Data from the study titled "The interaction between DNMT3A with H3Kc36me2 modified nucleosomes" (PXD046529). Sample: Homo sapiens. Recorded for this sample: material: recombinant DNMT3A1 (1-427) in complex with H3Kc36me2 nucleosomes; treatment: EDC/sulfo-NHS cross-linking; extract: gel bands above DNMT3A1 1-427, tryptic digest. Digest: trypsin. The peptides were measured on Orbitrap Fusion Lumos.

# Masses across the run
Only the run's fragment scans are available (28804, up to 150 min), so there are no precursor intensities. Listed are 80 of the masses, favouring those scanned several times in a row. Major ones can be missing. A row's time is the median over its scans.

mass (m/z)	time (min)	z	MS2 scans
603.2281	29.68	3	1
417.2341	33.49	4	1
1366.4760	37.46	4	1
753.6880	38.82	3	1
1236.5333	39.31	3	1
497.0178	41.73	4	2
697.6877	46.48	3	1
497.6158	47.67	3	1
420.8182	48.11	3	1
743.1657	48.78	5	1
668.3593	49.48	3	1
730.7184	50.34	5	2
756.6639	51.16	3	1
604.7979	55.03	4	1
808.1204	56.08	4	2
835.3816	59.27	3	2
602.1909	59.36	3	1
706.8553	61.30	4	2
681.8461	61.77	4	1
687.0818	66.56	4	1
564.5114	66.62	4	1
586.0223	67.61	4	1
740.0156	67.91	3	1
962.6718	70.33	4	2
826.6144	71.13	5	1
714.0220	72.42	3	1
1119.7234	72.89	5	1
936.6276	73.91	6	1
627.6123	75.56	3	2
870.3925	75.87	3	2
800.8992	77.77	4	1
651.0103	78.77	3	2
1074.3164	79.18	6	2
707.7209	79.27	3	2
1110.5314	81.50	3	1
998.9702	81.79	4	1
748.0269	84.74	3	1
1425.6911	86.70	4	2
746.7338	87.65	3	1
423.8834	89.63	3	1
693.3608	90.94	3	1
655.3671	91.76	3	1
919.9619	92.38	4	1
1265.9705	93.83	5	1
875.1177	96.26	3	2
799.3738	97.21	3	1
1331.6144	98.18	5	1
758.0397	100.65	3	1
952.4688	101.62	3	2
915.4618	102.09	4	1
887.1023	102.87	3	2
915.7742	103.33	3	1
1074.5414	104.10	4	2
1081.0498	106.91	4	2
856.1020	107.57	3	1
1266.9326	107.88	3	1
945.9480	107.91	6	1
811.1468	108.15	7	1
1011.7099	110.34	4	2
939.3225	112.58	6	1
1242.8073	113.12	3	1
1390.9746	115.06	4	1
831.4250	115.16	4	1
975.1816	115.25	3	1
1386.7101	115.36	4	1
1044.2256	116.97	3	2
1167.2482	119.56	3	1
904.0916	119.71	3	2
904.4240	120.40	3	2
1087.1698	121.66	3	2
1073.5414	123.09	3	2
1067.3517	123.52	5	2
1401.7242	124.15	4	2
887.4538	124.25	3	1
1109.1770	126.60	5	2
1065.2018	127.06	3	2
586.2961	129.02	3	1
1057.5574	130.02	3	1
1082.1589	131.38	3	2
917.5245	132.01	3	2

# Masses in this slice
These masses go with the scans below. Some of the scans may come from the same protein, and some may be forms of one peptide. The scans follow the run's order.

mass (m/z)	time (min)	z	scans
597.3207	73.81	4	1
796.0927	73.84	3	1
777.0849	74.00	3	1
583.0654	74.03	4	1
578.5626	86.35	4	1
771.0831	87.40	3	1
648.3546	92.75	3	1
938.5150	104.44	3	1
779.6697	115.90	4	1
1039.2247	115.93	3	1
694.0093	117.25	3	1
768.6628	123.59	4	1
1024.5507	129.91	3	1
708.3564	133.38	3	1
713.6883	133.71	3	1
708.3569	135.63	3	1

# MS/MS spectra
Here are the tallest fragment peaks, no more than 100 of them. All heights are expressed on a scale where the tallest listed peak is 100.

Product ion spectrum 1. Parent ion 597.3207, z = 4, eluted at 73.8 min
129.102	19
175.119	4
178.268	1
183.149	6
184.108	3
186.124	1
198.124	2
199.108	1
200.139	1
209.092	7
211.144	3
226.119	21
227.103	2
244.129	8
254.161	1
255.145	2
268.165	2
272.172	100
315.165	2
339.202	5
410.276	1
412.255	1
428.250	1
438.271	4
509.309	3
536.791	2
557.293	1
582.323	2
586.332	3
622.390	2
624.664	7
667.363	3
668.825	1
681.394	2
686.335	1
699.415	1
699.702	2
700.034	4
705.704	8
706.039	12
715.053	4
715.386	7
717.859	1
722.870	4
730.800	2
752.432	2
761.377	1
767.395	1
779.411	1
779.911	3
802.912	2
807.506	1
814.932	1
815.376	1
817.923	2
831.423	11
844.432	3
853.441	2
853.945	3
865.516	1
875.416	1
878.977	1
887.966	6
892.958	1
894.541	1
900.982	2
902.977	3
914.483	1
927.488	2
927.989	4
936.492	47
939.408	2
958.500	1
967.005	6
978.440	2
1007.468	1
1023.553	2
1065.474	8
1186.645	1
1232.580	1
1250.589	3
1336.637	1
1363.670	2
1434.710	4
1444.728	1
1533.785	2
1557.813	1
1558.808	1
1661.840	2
Sequence: DKPLGAVALK[Carbamidomethyl]SYEEELAKDPR
Chance of being right: 0.90
Also possible: none in contention
Fragment matches: 175.119 -> y1; 183.149 -> internal PL-28; 200.139 -> internal AK; 211.144 -> internal PL; 226.119 -> b2-18; 227.103 -> b2-17; 244.129 -> b2; 254.161 -> y2-18; 255.145 -> y2-17; 268.165 -> internal PLG; 272.172 -> y2; 315.165 -> internal AKD; 339.202 -> internal PLGA; 428.250 -> internal LAKD; 438.271 -> internal PLGAV; 509.309 -> internal PLGAVA; 582.323 -> b6; 586.332 -> y5; 624.664 -> b17^3; 667.363 -> b18^3; 668.825 -> y11^2; 681.394 -> b7; 699.415 -> y6; 705.704 -> b19^3; 706.039 -> b19^3+i; 715.053 -> y19^3; 715.386 -> b13^2; 752.432 -> b8; 761.377 -> y12^2; 779.911 -> b14^2; 817.923 -> y13^2; 844.432 -> b15^2; 853.441 -> y14^2; 853.945 -> y14^2+i; 865.516 -> b9; 900.982 -> b16^2; 902.977 -> y15^2; 927.488 -> b17-18^2; 927.989 -> b17-18^2+i; 936.492 -> b17^2; 958.500 -> y17-17^2; 967.005 -> y17^2; 1023.553 -> y18^2; 1232.580 -> y10-17; 1336.637 -> y11; 1558.808 -> b14

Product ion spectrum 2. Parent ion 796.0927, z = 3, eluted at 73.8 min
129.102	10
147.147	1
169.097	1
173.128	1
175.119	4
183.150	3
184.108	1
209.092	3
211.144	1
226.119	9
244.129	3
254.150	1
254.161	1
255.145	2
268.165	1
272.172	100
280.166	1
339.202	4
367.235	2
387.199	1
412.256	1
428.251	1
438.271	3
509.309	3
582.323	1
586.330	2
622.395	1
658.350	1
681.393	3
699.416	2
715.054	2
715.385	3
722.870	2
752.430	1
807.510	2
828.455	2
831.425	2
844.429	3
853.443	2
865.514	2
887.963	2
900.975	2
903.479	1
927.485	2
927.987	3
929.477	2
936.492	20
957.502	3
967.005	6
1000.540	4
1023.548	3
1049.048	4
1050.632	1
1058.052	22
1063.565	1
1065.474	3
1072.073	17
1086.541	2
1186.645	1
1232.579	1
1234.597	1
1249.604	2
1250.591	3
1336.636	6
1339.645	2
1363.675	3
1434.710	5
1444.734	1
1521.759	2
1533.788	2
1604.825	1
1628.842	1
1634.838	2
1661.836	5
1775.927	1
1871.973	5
Same neutral mass as scan 1, at another charge and at about the same time. Shared peaks include scan 1's y2, y5, y6, y11, y14^2, y17^2, y18^2 and y19^3.
Sequence: DKPLGAVALK[Carbamidomethyl]SYEEELAKDPR
Chance of being right: 0.90
Also possible: none in contention
Fragment matches: 175.119 -> y1; 183.150 -> internal PL-28; 211.144 -> internal PL; 226.119 -> b2-18; 244.129 -> b2; 254.161 -> y2-18; 255.145 -> y2-17; 268.165 -> internal PLG; 272.172 -> y2; 339.202 -> internal PLGA; 387.199 -> y3; 428.251 -> internal LAKD; 438.271 -> internal PLGAV; 509.309 -> internal PLGAVA; 582.323 -> b6; 586.330 -> y5; 681.393 -> b7; 699.416 -> y6; 715.054 -> y19^3; 715.385 -> b13^2; 752.430 -> b8; 828.455 -> y7; 844.429 -> b15^2; 853.443 -> y14^2; 865.514 -> b9; 900.975 -> b16^2; 927.485 -> b17-18^2; 927.987 -> b17-18^2+i; 936.492 -> b17^2; 957.502 -> y8; 967.005 -> y17^2; 1000.540 -> b18^2; 1023.548 -> y18^2; 1049.048 -> b19-18^2; 1050.632 -> b10; 1058.052 -> b19^2; 1063.565 -> y19-17^2; 1072.073 -> y19^2; 1086.541 -> y9; 1232.579 -> y10-17; 1249.604 -> y10; 1336.636 -> y11; 1521.759 -> y12; 1634.838 -> y13; 1871.973 -> b17

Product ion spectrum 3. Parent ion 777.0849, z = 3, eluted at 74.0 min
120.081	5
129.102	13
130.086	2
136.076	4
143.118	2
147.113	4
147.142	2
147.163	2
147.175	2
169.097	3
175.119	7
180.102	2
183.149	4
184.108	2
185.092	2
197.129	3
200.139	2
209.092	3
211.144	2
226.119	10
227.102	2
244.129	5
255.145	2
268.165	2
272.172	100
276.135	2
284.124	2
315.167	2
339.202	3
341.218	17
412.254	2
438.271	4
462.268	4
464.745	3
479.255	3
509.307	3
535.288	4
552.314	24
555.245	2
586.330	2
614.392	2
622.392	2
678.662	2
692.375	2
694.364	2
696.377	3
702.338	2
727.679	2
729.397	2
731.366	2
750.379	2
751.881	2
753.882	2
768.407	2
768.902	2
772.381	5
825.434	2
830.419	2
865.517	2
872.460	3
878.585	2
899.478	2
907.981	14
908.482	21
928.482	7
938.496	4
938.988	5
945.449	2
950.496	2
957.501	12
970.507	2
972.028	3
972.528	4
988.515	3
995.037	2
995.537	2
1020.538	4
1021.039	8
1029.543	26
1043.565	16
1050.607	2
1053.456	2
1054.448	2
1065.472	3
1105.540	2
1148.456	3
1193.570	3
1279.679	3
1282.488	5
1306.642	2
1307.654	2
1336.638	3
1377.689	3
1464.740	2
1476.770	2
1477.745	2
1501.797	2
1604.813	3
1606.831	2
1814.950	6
Relative to scan 1, this peptide measures about 57.02 Da lighter. The peaks in common include scan 1's b2, b9, y1, y2, y5 and y11. Shifted by that mass, divided by the ion's charge: scan 1's b14 to 1501.797, b16^2 to 872.460, b17^2 to 907.981, y17^2 to 938.496, y18^2 to 995.037.
Sequence: DKPLGAVALKSYEEELAKDPR
Chance of being right: 0.99
Also possible: none in contention
Fragment matches: 136.076 -> imm(Y); 175.119 -> y1; 183.149 -> internal PL-28; 200.139 -> internal AK; 211.144 -> internal PL; 226.119 -> b2-18; 227.102 -> b2-17; 244.129 -> b2; 255.145 -> y2-17; 268.165 -> internal PLG; 272.172 -> y2; 315.167 -> internal AKD; 339.202 -> internal PLGA; 341.218 -> internal LGAV; 438.271 -> internal PLGAV; 479.255 -> y8^2; 509.307 -> internal PLGAVA; 586.330 -> y5; 865.517 -> b9; 872.460 -> b16^2; 907.981 -> b17^2; 908.482 -> b17^2+i; 938.496 -> y17^2; 957.501 -> y8; 972.028 -> b18^2; 972.528 -> b18^2+i; 995.037 -> y18^2; 995.537 -> y18^2+i; 1020.538 -> b19-18^2; 1021.039 -> b19-18^2+i; 1029.543 -> b19^2; 1043.565 -> y19^2; 1336.638 -> y11; 1464.740 -> y12; 1501.797 -> b14; 1814.950 -> b17

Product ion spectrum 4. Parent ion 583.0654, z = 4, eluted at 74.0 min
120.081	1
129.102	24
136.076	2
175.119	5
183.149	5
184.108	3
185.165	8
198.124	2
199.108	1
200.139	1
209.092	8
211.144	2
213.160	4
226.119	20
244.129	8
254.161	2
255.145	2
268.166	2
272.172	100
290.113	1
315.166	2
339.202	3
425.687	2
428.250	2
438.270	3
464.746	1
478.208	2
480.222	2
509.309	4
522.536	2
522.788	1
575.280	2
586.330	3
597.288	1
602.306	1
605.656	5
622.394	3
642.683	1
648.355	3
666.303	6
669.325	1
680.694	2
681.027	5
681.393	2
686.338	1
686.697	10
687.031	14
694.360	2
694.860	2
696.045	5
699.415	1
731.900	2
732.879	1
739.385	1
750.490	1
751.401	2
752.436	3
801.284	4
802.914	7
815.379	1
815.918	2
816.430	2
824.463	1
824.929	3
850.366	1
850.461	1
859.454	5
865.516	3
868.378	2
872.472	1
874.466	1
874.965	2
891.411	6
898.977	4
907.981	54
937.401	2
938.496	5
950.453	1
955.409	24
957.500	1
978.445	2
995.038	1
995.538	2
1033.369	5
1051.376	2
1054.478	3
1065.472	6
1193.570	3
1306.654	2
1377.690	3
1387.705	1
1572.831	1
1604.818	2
The same neutral mass as scan 3, at another charge and at about the same time. Shared peaks include that scan's b9, b17^2, y1, y2, y5, y8, y17^2 and y18^2.
Sequence: DKPLGAVALKSYEEELAKDPR
Chance of being right: 0.99
Also possible: none in contention
Fragment matches: 136.076 -> imm(Y); 175.119 -> y1; 183.149 -> internal PL-28; 200.139 -> internal AK; 211.144 -> internal PL; 226.119 -> b2-18; 244.129 -> b2; 254.161 -> y2-18; 255.145 -> y2-17; 268.166 -> internal PLG; 272.172 -> y2; 315.166 -> internal AKD; 339.202 -> internal PLGA; 428.250 -> internal LAKD; 438.270 -> internal PLGAV; 509.309 -> internal PLGAVA; 586.330 -> y5; 605.656 -> b17^3; 648.355 -> b18^3; 681.393 -> b7; 686.697 -> b19^3; 687.031 -> b19^3+i; 696.045 -> y19^3; 699.415 -> y6; 751.401 -> b14^2; 752.436 -> b8; 815.918 -> b15^2; 824.929 -> y14^2; 865.516 -> b9; 874.466 -> y15^2; 874.965 -> y15^2+i; 898.977 -> b17-18^2; 907.981 -> b17^2; 938.496 -> y17^2; 957.500 -> y8; 995.038 -> y18^2; 995.538 -> y18^2+i

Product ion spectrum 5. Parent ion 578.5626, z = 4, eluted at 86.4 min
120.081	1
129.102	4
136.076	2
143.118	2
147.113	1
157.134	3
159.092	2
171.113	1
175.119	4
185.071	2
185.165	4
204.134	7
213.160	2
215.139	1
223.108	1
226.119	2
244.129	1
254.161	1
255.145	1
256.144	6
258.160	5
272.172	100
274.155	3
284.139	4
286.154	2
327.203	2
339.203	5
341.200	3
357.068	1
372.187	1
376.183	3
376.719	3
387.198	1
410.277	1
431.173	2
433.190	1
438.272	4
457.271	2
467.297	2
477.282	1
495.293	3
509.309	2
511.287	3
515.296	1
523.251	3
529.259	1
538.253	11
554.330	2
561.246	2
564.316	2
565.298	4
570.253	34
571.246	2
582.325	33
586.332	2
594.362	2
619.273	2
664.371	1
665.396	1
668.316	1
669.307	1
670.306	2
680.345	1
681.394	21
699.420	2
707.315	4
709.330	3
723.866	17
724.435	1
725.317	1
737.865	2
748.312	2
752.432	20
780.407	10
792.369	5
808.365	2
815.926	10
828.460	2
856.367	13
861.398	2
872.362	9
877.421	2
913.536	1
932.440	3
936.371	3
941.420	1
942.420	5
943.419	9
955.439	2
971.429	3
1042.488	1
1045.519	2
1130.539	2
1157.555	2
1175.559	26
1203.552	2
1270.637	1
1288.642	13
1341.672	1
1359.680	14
Sequence: DKPLGAVALKSYE[Dehydrated]EELAKDPR
Chance of being right: 0.30
Also possible: DKPLGAVALKSYEE[Dehydrated]ELAKDPR [0.30]; DKPLGAVALKS[Dehydrated]YEEELAKDPR [0.25]; something else [0.15]
Same sequence; the site is what is uncertain.
Fragment matches, assuming the first: 136.076 -> imm(Y); 143.118 -> internal LG-28; 171.113 -> internal LG; 175.119 -> y1; 226.119 -> b2-18; 244.129 -> b2; 254.161 -> y2-18; 255.145 -> y2-17; 256.144 -> b5^2; 272.172 -> y2; 339.203 -> internal PLGA; 341.200 -> b7^2; 376.719 -> b8^2; 387.198 -> y3; 438.272 -> internal PLGAV; 509.309 -> internal PLGAVA; 511.287 -> b5; 515.296 -> y4; 554.330 -> a6; 564.316 -> b6-18; 565.298 -> b6-17; 582.325 -> b6; 586.332 -> y5; 664.371 -> b7-17; 681.394 -> b7; 699.420 -> y6; 723.866 -> y12^2; 724.435 -> a8; 752.432 -> b8; 780.407 -> y13^2; 815.926 -> y14^2; 828.460 -> y7

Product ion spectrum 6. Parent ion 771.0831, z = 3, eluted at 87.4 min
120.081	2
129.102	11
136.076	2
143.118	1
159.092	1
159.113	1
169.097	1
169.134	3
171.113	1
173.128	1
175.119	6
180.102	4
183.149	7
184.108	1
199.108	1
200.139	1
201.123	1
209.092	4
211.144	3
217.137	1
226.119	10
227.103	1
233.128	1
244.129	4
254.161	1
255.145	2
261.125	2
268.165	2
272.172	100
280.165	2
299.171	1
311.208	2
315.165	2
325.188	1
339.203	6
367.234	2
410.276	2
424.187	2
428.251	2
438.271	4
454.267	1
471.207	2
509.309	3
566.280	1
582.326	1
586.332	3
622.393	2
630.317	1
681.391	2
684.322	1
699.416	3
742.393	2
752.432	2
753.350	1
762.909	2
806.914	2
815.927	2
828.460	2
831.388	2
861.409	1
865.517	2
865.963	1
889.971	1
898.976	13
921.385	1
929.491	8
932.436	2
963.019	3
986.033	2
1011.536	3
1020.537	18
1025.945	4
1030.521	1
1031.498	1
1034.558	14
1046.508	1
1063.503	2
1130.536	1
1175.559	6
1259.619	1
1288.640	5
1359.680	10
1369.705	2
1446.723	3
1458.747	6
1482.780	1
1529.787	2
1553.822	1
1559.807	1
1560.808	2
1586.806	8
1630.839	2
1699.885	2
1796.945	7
Sequence: DKPLGAVALKSYE[Dehydrated]EELAKDPR
Chance of being right: 0.30
Also possible: DKPLGAVALKSYEE[Dehydrated]ELAKDPR [0.30]; DKPLGAVALKS[Dehydrated]YEEELAKDPR [0.25]
Same sequence; the site is what is uncertain.
Fragment matches, assuming the first: 136.076 -> imm(Y); 143.118 -> internal LG-28; 171.113 -> internal LG; 175.119 -> y1; 183.149 -> internal PL-28; 200.139 -> internal AK; 211.144 -> internal PL; 226.119 -> b2-18; 227.103 -> b2-17; 244.129 -> b2; 254.161 -> y2-18; 255.145 -> y2-17; 268.165 -> internal PLG; 272.172 -> y2; 299.171 -> internal GAVA; 315.165 -> internal AKD; 339.203 -> internal PLGA; 428.251 -> internal LAKD; 438.271 -> internal PLGAV; 454.267 -> b4; 509.309 -> internal PLGAVA; 582.326 -> b6; 586.332 -> y5; 681.391 -> b7; 699.416 -> y6; 742.393 -> b14^2; 752.432 -> b8; 806.914 -> b15^2; 815.927 -> y14^2; 828.460 -> y7; 865.517 -> b9; 889.971 -> b17-18^2; 898.976 -> b17^2; 929.491 -> y17^2; 963.019 -> b18^2; 986.033 -> y18^2; 1011.536 -> b19-18^2; 1020.537 -> b19^2; 1034.558 -> y19^2; 1446.723 -> y12; 1559.807 -> y13; 1560.808 -> y13+i; 1630.839 -> y14; 1796.945 -> b17

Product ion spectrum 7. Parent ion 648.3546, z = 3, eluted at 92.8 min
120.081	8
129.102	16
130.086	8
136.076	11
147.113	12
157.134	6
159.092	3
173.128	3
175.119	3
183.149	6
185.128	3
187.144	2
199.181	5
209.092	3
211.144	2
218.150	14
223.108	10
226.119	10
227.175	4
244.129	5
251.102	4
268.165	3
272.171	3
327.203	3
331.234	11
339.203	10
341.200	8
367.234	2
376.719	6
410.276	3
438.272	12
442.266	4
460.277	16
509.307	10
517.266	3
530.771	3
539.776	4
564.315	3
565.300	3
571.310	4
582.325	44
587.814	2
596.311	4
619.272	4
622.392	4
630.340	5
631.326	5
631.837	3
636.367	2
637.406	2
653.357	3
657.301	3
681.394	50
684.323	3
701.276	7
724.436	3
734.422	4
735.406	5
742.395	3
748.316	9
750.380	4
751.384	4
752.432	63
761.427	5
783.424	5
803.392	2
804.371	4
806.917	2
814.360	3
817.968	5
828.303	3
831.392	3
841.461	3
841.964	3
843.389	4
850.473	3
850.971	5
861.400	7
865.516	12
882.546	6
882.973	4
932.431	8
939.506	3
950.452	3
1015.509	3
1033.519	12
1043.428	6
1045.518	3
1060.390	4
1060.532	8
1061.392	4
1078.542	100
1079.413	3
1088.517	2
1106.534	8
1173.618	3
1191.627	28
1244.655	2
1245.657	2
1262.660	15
Sequence: DKPLGAVALKSYEE[Dehydrated]ELAK
Chance of being right: 0.50
Also possible: DKPLGAVALKSYE[Dehydrated]EELAK [0.20]; DKPLGAVALKS[Dehydrated]YEEELAK [0.15]
Same sequence; the site is what is uncertain.
Fragment matches, assuming the first: 129.102 -> y1-18; 130.086 -> y1-17; 136.076 -> imm(Y); 147.113 -> y1; 157.134 -> internal AL-28; 183.149 -> internal PL-28; 185.128 -> internal AL; 211.144 -> internal PL; 218.150 -> y2; 223.108 -> internal SY-28; 226.119 -> b2-18; 244.129 -> b2; 251.102 -> internal SY; 268.165 -> internal PLG; 331.234 -> y3; 339.203 -> internal PLGA; 341.200 -> b7^2; 376.719 -> b8^2; 438.272 -> internal PLGAV; 442.266 -> y4-18; 460.277 -> y4; 509.307 -> internal PLGAVA; 530.771 -> y9-18^2; 539.776 -> y9^2; 564.315 -> b6-18; 565.300 -> b6-17; 571.310 -> y5; 582.325 -> b6; 631.837 -> y11^2; 681.394 -> b7; 724.436 -> a8; 734.422 -> b8-18; 735.406 -> b8-17; 742.395 -> b14^2; 752.432 -> b8; 806.917 -> b15^2; 841.461 -> y16-18^2; 841.964 -> y16-18^2+i; 850.473 -> y16^2; 850.971 -> y16^2+i; 865.516 -> b9; 932.431 -> y8-18; 950.452 -> y8; 1060.532 -> y9-18; 1078.542 -> y9; 1173.618 -> y10-18; 1191.627 -> y10; 1244.655 -> y11-18; 1245.657 -> y11-18+i; 1262.660 -> y11

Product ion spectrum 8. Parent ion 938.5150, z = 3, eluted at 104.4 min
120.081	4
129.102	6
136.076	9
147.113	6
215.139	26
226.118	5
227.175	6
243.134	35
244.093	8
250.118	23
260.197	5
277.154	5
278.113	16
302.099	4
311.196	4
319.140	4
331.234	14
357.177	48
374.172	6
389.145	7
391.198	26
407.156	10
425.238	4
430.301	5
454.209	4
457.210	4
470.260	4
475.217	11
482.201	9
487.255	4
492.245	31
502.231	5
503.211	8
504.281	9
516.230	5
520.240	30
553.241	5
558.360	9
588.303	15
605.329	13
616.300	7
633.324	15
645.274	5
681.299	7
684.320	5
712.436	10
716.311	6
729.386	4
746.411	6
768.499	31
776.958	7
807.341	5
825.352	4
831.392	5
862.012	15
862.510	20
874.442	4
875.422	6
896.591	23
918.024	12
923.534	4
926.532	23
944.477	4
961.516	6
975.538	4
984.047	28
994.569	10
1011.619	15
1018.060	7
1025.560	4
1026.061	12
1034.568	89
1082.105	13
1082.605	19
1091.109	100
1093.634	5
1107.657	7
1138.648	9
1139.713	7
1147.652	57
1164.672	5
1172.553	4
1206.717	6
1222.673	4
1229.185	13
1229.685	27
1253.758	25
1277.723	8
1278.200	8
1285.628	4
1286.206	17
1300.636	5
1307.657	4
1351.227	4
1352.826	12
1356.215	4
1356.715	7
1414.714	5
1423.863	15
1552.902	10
Sequence: LENYLLTDEGLEAVNKDKPLGAVALK
Chance of being right: 0.99
Also possible: none in contention
Fragment matches: 129.102 -> y1-18; 136.076 -> imm(Y); 147.113 -> y1; 215.139 -> a2; 227.175 -> internal LL; 243.134 -> b2; 244.093 -> internal EN; 250.118 -> internal NY-28; 260.197 -> y2; 277.154 -> internal YL; 278.113 -> internal NY; 302.099 -> internal DEG; 331.234 -> y3; 357.177 -> b3; 389.145 -> internal ENY-18; 391.198 -> internal NYL; 407.156 -> internal ENY; 430.301 -> y4; 492.245 -> a4; 502.231 -> b4-18; 503.211 -> b4-17; 504.281 -> internal NYLL; 520.240 -> b4; 558.360 -> y6; 605.329 -> a5; 616.300 -> b5-17; 633.324 -> b5; 712.436 -> y14^2; 729.386 -> b6-17; 746.411 -> b6; 768.499 -> y8; 776.958 -> y15^2; 862.012 -> y17^2; 862.510 -> y17^2+i; 896.591 -> y9; 918.024 -> y18-17^2; 926.532 -> y18^2; 944.477 -> b8-18; 975.538 -> y19-17^2; 984.047 -> y19^2; 1011.619 -> y10; 1025.560 -> y20-18^2; 1026.061 -> y20-17^2; 1034.568 -> y20^2; 1082.105 -> y21-18^2; 1082.605 -> y21-17^2; 1091.109 -> y21^2; 1138.648 -> y22-18^2; 1139.713 -> y11; 1147.652 -> y22^2; 1229.185 -> y23^2; 1229.685 -> y23^2+i; 1253.758 -> y12; 1286.206 -> y24^2; 1352.826 -> y13; 1423.863 -> y14; 1552.902 -> y15

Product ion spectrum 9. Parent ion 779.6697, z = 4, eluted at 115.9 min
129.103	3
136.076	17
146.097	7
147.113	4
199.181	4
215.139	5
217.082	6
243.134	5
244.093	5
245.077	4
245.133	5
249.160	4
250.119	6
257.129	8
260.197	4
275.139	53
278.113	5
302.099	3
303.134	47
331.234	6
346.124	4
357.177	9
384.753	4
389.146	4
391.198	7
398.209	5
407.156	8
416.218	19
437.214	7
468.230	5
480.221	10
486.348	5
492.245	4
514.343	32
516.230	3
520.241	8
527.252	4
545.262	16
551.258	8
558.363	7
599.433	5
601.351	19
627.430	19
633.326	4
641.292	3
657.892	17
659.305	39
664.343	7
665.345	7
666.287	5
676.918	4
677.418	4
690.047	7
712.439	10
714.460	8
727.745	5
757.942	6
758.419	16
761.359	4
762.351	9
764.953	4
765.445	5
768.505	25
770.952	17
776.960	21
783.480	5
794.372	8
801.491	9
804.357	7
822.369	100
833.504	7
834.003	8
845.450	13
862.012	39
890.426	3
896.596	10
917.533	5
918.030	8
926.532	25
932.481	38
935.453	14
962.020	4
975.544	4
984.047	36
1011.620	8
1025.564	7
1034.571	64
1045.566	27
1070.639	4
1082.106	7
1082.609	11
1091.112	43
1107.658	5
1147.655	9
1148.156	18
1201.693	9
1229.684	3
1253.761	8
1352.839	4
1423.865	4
Against scan 8, this peptide measures about 302.13 Da heavier. Recurring here: that scan's y14^2, y15^2, y17^2, y18^2, y19^2, y20^2, y21^2 and y22^2. Shifted by that mass: scan 8's b2 to 545.262 (b4 here), b3 to 659.305 (b5 here), b4 to 822.369 (b6 here), b5 to 935.453 (b7 here).
Sequence: [Delta:H(2)C(2)]-EFLENYLLTDEGLEAVNKDKPLGAVALK
Chance of being right: 0.90
Also possible: none in contention
Fragment matches: 129.103 -> y1-18; 136.076 -> imm(Y); 147.113 -> y1; 215.139 -> internal LT; 217.082 -> internal TD; 243.134 -> internal LE; 244.093 -> internal EN; 245.077 -> internal DE; 250.119 -> internal NY-28; 260.197 -> y2; 275.139 -> a2; 278.113 -> internal NY; 302.099 -> internal DEG; 303.134 -> b2; 331.234 -> y3; 346.124 -> internal TDE; 357.177 -> internal LEN; 384.753 -> y8^2; 389.146 -> internal ENY-18; 391.198 -> internal NYL; 398.209 -> b3-18; 407.156 -> internal ENY; 416.218 -> b3; 520.241 -> internal LENY; 527.252 -> b4-18; 545.262 -> b4; 558.363 -> y6; 641.292 -> b5-18; 659.305 -> b5; 676.918 -> y13^2; 677.418 -> y13^2+i; 690.047 -> y20^3; 712.439 -> y14^2; 727.745 -> y21^3; 765.445 -> y22^3; 768.505 -> y8; 776.960 -> y15^2; 794.372 -> a6; 804.357 -> b6-18; 822.369 -> b6; 833.504 -> y16^2; 834.003 -> y16^2+i; 862.012 -> y17^2; 896.596 -> y9; 917.533 -> y18-18^2; 918.030 -> y18-18^2+i; 926.532 -> y18^2; 935.453 -> b7; 984.047 -> y19^2; 1011.620 -> y10; 1025.564 -> y20-18^2; 1034.571 -> y20^2; 1082.106 -> y21-18^2; 1082.609 -> y21-17^2; 1091.112 -> y21^2; 1147.655 -> y22^2; 1148.156 -> y22^2+i; 1253.761 -> y12; 1352.839 -> y13; 1423.865 -> y14

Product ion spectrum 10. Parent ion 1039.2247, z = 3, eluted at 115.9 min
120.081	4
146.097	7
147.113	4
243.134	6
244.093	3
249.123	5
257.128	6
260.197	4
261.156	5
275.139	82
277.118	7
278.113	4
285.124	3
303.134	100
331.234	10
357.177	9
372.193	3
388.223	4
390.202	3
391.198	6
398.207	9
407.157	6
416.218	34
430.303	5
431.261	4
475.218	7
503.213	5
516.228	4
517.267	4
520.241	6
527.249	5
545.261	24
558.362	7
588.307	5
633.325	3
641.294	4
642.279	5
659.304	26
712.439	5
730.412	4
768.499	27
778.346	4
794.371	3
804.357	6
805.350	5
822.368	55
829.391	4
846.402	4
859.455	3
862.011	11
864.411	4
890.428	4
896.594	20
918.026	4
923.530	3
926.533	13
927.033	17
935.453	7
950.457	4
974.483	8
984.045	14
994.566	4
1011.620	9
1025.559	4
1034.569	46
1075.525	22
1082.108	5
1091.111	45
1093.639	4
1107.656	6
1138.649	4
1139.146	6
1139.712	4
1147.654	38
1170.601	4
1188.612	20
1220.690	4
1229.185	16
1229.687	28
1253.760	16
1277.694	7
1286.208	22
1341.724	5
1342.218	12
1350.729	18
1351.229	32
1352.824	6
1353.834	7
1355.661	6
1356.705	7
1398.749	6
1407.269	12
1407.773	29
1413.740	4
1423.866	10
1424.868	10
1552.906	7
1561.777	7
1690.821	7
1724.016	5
Same neutral mass as scan 9, in a different charge state and at about the same time. Recurring here: that scan's y14, y14^2, y17^2, y18^2, y19^2, y20^2, y21^2 and y22^2.
Sequence: [Delta:H(2)C(2)]-EFLENYLLTDEGLEAVNKDKPLGAVALK
Chance of being right: 0.90
Also possible: none in contention
Fragment matches: 120.081 -> imm(F); 147.113 -> y1; 243.134 -> internal LE; 244.093 -> internal EN; 260.197 -> y2; 275.139 -> a2; 278.113 -> internal NY; 285.124 -> b2-18; 303.134 -> b2; 331.234 -> y3; 357.177 -> internal LEN; 372.193 -> internal FLE-18; 388.223 -> a3; 390.202 -> internal FLE; 391.198 -> internal NYL; 398.207 -> b3-18; 407.157 -> internal ENY; 416.218 -> b3; 430.303 -> y4; 517.267 -> a4; 520.241 -> internal LENY; 527.249 -> b4-18; 545.261 -> b4; 558.362 -> y6; 641.294 -> b5-18; 642.279 -> b5-17; 659.304 -> b5; 712.439 -> y14^2; 768.499 -> y8; 794.371 -> a6; 804.357 -> b6-18; 822.368 -> b6; 862.011 -> y17^2; 896.594 -> y9; 918.026 -> y18-17^2; 926.533 -> y18^2; 927.033 -> y18^2+i; 935.453 -> b7; 984.045 -> y19^2; 1011.620 -> y10; 1025.559 -> y20-18^2; 1034.569 -> y20^2; 1082.108 -> y21-18^2; 1091.111 -> y21^2; 1138.649 -> y22-18^2; 1139.146 -> y22-17^2; 1139.712 -> y11; 1147.654 -> y22^2; 1229.185 -> y23^2; 1229.687 -> y23^2+i; 1253.760 -> y12; 1277.694 -> y24-17^2; 1286.208 -> y24^2; 1341.724 -> y25-18^2; 1342.218 -> y25-17^2; 1350.729 -> y25^2; 1351.229 -> y25^2+i; 1352.824 -> y13; 1353.834 -> y13+i; 1398.749 -> y26-17^2; 1407.269 -> y26^2; 1407.773 -> y26^2+i; 1423.866 -> y14; 1424.868 -> y14+i; 1552.906 -> y15

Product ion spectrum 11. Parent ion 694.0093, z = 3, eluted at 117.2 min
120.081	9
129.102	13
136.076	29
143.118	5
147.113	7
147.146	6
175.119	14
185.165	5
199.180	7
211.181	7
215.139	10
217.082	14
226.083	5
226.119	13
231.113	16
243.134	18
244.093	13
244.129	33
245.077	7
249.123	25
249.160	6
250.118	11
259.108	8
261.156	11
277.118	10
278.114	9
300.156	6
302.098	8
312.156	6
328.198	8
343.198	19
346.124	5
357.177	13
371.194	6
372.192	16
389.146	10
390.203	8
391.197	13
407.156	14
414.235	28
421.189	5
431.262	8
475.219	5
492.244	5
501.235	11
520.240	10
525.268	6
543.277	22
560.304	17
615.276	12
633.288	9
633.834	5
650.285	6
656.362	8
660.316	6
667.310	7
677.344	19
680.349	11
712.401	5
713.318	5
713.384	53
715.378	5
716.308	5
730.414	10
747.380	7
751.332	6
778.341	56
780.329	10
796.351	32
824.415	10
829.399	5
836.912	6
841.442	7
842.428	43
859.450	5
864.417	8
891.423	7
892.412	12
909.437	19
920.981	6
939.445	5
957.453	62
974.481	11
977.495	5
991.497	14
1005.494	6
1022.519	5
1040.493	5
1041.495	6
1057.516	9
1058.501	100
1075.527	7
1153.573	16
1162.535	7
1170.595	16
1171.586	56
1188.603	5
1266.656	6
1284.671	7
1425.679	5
Sequence: unknown

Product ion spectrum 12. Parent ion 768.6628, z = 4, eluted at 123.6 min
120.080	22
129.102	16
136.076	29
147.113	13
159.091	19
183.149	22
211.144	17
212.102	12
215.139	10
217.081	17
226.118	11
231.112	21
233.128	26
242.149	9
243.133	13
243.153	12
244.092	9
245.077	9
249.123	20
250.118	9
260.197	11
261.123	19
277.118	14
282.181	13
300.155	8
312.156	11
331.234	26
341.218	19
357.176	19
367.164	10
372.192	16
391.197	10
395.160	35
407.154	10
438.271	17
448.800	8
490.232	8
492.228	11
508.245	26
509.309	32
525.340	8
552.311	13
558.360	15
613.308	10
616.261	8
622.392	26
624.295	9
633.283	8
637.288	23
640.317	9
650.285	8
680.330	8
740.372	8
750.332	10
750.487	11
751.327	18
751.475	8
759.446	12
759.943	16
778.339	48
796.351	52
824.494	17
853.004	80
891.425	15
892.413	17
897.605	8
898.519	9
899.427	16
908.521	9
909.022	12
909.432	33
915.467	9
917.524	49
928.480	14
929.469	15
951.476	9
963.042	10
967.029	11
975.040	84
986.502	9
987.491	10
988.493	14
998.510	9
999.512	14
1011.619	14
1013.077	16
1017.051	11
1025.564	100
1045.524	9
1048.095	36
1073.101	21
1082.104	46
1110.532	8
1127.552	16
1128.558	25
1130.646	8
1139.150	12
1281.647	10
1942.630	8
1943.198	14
Compared with scan 9, the neutral mass is about 44.03 Da lighter. Recurring here: scan 9's y1, y2, y3, y6 and y10.
Sequence: EFLENYLLTDEGLE[Dehydrated]AVNKDKPLGAVALK
Chance of being right: 0.80
Also possible: something else [0.20]
Fragment matches: 120.080 -> imm(F); 129.102 -> y1-18; 136.076 -> imm(Y); 147.113 -> y1; 183.149 -> internal PL-28; 211.144 -> internal PL; 215.139 -> internal LT; 217.081 -> internal TD; 242.149 -> internal LGA; 243.133 -> internal LE; 244.092 -> internal EN; 245.077 -> internal DE; 249.123 -> a2; 260.197 -> y2; 277.118 -> b2; 300.155 -> internal EGL; 331.234 -> y3; 341.218 -> internal LGAV; 357.176 -> internal LEN; 372.192 -> b3-18; 391.197 -> internal NYL; 407.154 -> internal ENY; 438.271 -> internal PLGAV; 448.800 -> y9^2; 509.309 -> internal PLGAVA; 558.360 -> y6; 616.261 -> b5-17; 633.283 -> b5; 751.475 -> y8-17; 778.339 -> b6-18; 796.351 -> b6; 824.494 -> y16^2; 853.004 -> y17^2; 891.425 -> b7-18; 892.413 -> b7-17; 908.521 -> y18-18^2; 909.022 -> y18-18^2+i; 909.432 -> b7; 917.524 -> y18^2; 975.040 -> y19^2; 1011.619 -> y10; 1017.051 -> y20-17^2; 1025.564 -> y20^2; 1073.101 -> y21-18^2; 1082.104 -> y21^2

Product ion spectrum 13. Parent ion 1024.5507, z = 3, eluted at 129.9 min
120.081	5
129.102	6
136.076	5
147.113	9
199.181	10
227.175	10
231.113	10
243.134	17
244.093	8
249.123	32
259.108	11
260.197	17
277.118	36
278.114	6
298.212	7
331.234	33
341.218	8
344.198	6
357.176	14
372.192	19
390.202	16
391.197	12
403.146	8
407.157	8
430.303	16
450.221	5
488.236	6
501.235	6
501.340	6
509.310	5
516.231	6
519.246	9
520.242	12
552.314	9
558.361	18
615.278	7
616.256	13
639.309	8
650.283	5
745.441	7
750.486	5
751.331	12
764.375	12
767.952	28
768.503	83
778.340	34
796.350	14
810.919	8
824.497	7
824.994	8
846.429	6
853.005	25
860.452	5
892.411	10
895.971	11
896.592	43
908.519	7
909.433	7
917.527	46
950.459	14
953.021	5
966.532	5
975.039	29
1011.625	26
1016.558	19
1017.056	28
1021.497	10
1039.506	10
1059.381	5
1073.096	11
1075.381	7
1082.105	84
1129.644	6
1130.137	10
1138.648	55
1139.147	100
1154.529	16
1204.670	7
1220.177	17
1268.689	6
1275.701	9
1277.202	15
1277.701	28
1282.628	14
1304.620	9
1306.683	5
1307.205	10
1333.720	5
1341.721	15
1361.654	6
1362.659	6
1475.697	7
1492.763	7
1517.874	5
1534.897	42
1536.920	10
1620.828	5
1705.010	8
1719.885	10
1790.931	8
Compared with scan 9, the neutral mass is about 44.02 Da lighter. Shared peaks include scan 9's y1, y2, y3, y6, y8, y9 and y10.
Sequence: EFLENYLLTDEGLE[Dehydrated]AVNKDKPLGAVALK
Chance of being right: 0.80
Also possible: something else [0.20]
Fragment matches: 120.081 -> imm(F); 129.102 -> y1-18; 136.076 -> imm(Y); 147.113 -> y1; 199.181 -> internal LL-28; 227.175 -> internal LL; 243.134 -> internal LE; 244.093 -> internal EN; 249.123 -> a2; 259.108 -> b2-18; 260.197 -> y2; 277.118 -> b2; 278.114 -> internal NY; 331.234 -> y3; 341.218 -> internal LGAV; 357.176 -> internal LEN; 372.192 -> b3-18; 390.202 -> b3; 391.197 -> internal NYL; 403.146 -> internal TDEG; 407.157 -> internal ENY; 430.303 -> y4; 501.235 -> b4-18; 501.340 -> y5; 509.310 -> internal PLGAVA; 519.246 -> b4; 520.242 -> internal LENY; 558.361 -> y6; 615.278 -> b5-18; 616.256 -> b5-17; 767.952 -> y15^2; 768.503 -> y8; 778.340 -> b6-18; 796.350 -> b6; 824.497 -> y16^2; 824.994 -> y16^2+i; 853.005 -> y17^2; 892.411 -> b7-17; 896.592 -> y9; 908.519 -> y18-18^2; 909.433 -> b7; 917.527 -> y18^2; 966.532 -> y19-17^2; 975.039 -> y19^2; 1011.625 -> y10; 1016.558 -> y20-18^2; 1017.056 -> y20-17^2; 1073.096 -> y21-18^2; 1082.105 -> y21^2; 1129.644 -> y22-18^2; 1130.137 -> y22-17^2; 1138.648 -> y22^2; 1139.147 -> y22^2+i; 1220.177 -> y23^2; 1268.689 -> y24-17^2; 1277.202 -> y24^2; 1277.701 -> y24^2+i; 1341.721 -> y25^2; 1517.874 -> y15-17; 1534.897 -> y15; 1705.010 -> y17

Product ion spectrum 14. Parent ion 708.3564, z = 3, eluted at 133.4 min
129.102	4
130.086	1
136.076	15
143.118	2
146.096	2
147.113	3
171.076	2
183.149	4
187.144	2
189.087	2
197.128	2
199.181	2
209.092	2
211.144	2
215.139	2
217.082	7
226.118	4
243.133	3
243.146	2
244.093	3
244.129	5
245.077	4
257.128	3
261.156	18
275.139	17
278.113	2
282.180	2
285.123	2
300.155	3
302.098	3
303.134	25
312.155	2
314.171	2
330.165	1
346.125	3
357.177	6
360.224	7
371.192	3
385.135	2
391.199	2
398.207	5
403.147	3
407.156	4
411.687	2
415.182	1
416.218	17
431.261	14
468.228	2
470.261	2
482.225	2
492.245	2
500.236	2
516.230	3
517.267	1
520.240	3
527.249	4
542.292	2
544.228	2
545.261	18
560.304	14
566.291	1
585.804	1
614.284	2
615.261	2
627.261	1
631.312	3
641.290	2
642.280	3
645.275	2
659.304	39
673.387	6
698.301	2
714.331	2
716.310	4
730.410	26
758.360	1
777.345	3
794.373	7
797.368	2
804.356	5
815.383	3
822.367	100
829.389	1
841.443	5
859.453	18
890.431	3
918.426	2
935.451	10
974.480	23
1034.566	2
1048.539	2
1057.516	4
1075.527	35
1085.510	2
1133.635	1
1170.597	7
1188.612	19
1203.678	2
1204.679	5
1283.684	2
Against scan 9, this peptide measures about 992.60 Da lighter. Recurring here: scan 9's b2, b3, b4, b5, b6, b7 and y1. Moved by the same mass: that scan's y12 to 261.156 (y2 here), y14 to 431.261 (y4 here).
Sequence: [Delta:H(2)C(2)]-EFLENYLLTDEGLEAVNK
Chance of being right: 0.90
Also possible: none in contention
Fragment matches: 129.102 -> y1-18; 130.086 -> y1-17; 136.076 -> imm(Y); 147.113 -> y1; 187.144 -> internal LT-28; 189.087 -> internal TD-28; 197.128 -> internal LT-18; 215.139 -> internal LT; 217.082 -> internal TD; 243.133 -> internal LE; 243.146 -> y2-18; 244.093 -> internal EN; 244.129 -> y2-17; 245.077 -> internal DE; 261.156 -> y2; 275.139 -> a2; 278.113 -> internal NY; 285.123 -> b2-18; 300.155 -> internal EGL; 302.098 -> internal DEG; 303.134 -> b2; 312.155 -> internal LTD-18; 314.171 -> internal LEA; 330.165 -> internal LTD; 346.125 -> internal TDE; 357.177 -> internal LEN; 360.224 -> y3; 371.192 -> internal GLEA; 391.199 -> internal NYL; 398.207 -> b3-18; 403.147 -> internal TDEG; 407.156 -> internal ENY; 415.182 -> internal DEGL; 416.218 -> b3; 431.261 -> y4; 517.267 -> a4; 520.240 -> internal LENY; 527.249 -> b4-18; 542.292 -> y5-18; 545.261 -> b4; 560.304 -> y5; 585.804 -> y11-18^2; 631.312 -> a5; 641.290 -> b5-18; 642.280 -> b5-17; 659.304 -> b5; 673.387 -> y6; 730.410 -> y7; 794.373 -> a6; 804.356 -> b6-18; 822.367 -> b6; 841.443 -> y8-18; 859.453 -> y8; 918.426 -> b7-17; 935.451 -> b7; 974.480 -> y9; 1048.539 -> b8; 1057.516 -> y10-18; 1075.527 -> y10; 1170.597 -> y11-18; 1188.612 -> y11; 1283.684 -> y12-18

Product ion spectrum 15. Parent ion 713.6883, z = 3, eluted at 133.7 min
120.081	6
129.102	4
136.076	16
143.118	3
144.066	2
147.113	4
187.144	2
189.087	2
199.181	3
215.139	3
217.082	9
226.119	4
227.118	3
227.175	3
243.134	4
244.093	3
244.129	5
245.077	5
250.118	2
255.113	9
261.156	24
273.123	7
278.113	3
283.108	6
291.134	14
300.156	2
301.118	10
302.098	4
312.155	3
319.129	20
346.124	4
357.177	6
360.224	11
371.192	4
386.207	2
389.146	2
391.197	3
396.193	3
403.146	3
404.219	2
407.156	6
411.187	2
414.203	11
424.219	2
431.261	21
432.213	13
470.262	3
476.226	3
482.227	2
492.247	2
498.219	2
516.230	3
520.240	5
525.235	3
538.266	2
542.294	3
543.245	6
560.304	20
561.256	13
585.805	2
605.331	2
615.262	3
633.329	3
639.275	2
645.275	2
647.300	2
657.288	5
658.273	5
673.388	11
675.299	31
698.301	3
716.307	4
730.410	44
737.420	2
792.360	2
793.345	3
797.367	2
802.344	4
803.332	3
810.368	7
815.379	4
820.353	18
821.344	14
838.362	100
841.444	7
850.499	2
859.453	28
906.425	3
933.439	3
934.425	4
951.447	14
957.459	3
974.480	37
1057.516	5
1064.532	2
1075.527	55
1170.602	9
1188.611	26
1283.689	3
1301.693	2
Relative to scan 14, this peptide measures about 16.00 Da heavier. The peaks in common include scan 14's y4, y5, y6, y7, y8, y9, y10 and y11. Moved by the same mass: that scan's b2 to 319.129, b3 to 432.213, b4 to 561.256, b5 to 675.299, b6 to 838.362.
Sequence: [Acetyl]-EFLENYLLTDEGLEAVNK
Chance of being right: 0.85
Also possible: something else [0.15]
Fragment matches: 120.081 -> imm(F); 129.102 -> y1-18; 136.076 -> imm(Y); 144.066 -> a1; 147.113 -> y1; 187.144 -> internal LT-28; 189.087 -> internal TD-28; 199.181 -> internal LL-28; 215.139 -> internal LT; 217.082 -> internal TD; 227.175 -> internal LL; 243.134 -> internal LE; 244.093 -> internal EN; 244.129 -> y2-17; 245.077 -> internal DE; 250.118 -> internal NY-28; 261.156 -> y2; 278.113 -> internal NY; 291.134 -> a2; 300.156 -> internal EGL; 301.118 -> b2-18; 302.098 -> internal DEG; 319.129 -> b2; 346.124 -> internal TDE; 357.177 -> internal LEN; 360.224 -> y3; 371.192 -> internal GLEA; 389.146 -> internal ENY-18; 391.197 -> internal NYL; 403.146 -> internal TDEG; 404.219 -> a3; 407.156 -> internal ENY; 414.203 -> b3-18; 431.261 -> y4; 432.213 -> b3; 520.240 -> internal LENY; 538.266 -> y10^2; 542.294 -> y5-18; 543.245 -> b4-18; 560.304 -> y5; 561.256 -> b4; 585.805 -> y11-18^2; 647.300 -> a5; 657.288 -> b5-18; 658.273 -> b5-17; 673.388 -> y6; 675.299 -> b5; 730.410 -> y7; 810.368 -> a6; 820.353 -> b6-18; 838.362 -> b6; 841.444 -> y8-18; 859.453 -> y8; 933.439 -> b7-18; 934.425 -> b7-17; 951.447 -> b7; 957.459 -> y9-17; 974.480 -> y9; 1057.516 -> y10-18; 1064.532 -> b8; 1075.527 -> y10; 1170.602 -> y11-18; 1188.611 -> y11; 1283.689 -> y12-18; 1301.693 -> y12

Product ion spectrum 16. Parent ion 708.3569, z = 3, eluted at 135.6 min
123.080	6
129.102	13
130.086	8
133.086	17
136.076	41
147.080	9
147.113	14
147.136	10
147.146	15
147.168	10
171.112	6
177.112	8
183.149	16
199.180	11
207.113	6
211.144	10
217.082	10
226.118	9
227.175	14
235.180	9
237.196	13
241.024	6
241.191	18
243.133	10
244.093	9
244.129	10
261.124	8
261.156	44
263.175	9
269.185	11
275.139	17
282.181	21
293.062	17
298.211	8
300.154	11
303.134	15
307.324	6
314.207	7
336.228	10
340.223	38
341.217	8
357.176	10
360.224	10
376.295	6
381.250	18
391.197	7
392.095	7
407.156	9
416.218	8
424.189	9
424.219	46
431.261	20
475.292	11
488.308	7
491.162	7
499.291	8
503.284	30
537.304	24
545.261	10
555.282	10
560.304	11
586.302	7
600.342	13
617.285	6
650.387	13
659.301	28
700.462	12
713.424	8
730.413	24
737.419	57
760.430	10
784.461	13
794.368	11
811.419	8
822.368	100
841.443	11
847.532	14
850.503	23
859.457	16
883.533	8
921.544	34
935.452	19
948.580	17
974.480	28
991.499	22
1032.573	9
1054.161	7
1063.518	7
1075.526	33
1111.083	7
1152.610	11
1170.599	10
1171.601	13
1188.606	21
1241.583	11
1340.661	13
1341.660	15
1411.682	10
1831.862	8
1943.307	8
The same precursor as scan 14, but 2 min later. The peaks in common include that scan's y3, y4, y5, y7, y8, y9, y10 and y11.
Sequence: [Delta:H(2)C(2)]-EFLENYLLTDEGLEAVNK
Chance of being right: 0.90
Also possible: none in contention
Fragment matches: 129.102 -> y1-18; 130.086 -> y1-17; 136.076 -> imm(Y); 147.113 -> y1; 244.129 -> y2-17; 261.156 -> y2; 275.139 -> a2; 300.154 -> internal EGL; 303.134 -> b2; 357.176 -> internal LEN; 360.224 -> y3; 391.197 -> internal NYL; 407.156 -> internal ENY; 416.218 -> b3; 431.261 -> y4; 545.261 -> b4; 560.304 -> y5; 659.301 -> b5; 730.413 -> y7; 794.368 -> a6; 822.368 -> b6; 841.443 -> y8-18; 859.457 -> y8; 935.452 -> b7; 974.480 -> y9; 1075.526 -> y10; 1170.599 -> y11-18; 1171.601 -> y11-18+i; 1188.606 -> y11

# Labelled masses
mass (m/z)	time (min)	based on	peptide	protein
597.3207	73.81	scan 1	DKPLGAVALK[Carbamidomethyl]SYEEELAKDPR	malE
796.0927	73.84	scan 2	DKPLGAVALK[Carbamidomethyl]SYEEELAKDPR	malE
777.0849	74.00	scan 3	DKPLGAVALKSYEEELAKDPR	malE
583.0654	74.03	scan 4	DKPLGAVALKSYEEELAKDPR	malE
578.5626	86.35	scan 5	DKPLGAVALKSYE[Dehydrated]EELAKDPR (site uncertain)	malE
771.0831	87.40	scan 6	DKPLGAVALKSYE[Dehydrated]EELAKDPR (site uncertain)	malE
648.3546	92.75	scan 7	DKPLGAVALKSYEE[Dehydrated]ELAK (site uncertain)	malE
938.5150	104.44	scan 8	LENYLLTDEGLEAVNKDKPLGAVALK	malE
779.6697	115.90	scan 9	[Delta:H(2)C(2)]-EFLENYLLTDEGLEAVNKDKPLGAVALK	malE
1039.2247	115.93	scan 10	[Delta:H(2)C(2)]-EFLENYLLTDEGLEAVNKDKPLGAVALK	malE
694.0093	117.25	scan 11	unknown	-
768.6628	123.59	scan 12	EFLENYLLTDEGLE[Dehydrated]AVNKDKPLGAVALK (uncertain)	malE, if the peptide is right
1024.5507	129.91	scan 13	EFLENYLLTDEGLE[Dehydrated]AVNKDKPLGAVALK (uncertain)	malE, if the peptide is right
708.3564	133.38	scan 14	[Delta:H(2)C(2)]-EFLENYLLTDEGLEAVNK	malE
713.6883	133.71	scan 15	[Acetyl]-EFLENYLLTDEGLEAVNK	malE
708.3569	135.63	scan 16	[Delta:H(2)C(2)]-EFLENYLLTDEGLEAVNK	malE

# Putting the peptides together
- Scans 1, 2, 3, 4, 5, 6, 7, 8, 9, 10, 14, 15 and 16: 5 peptides of Maltose/maltodextrin-binding periplasmic protein (malE, P0AEX9, Escherichia coli). These scans cover residues 304-342 of its 396 residues. Scans 12 and 13 may belong here too.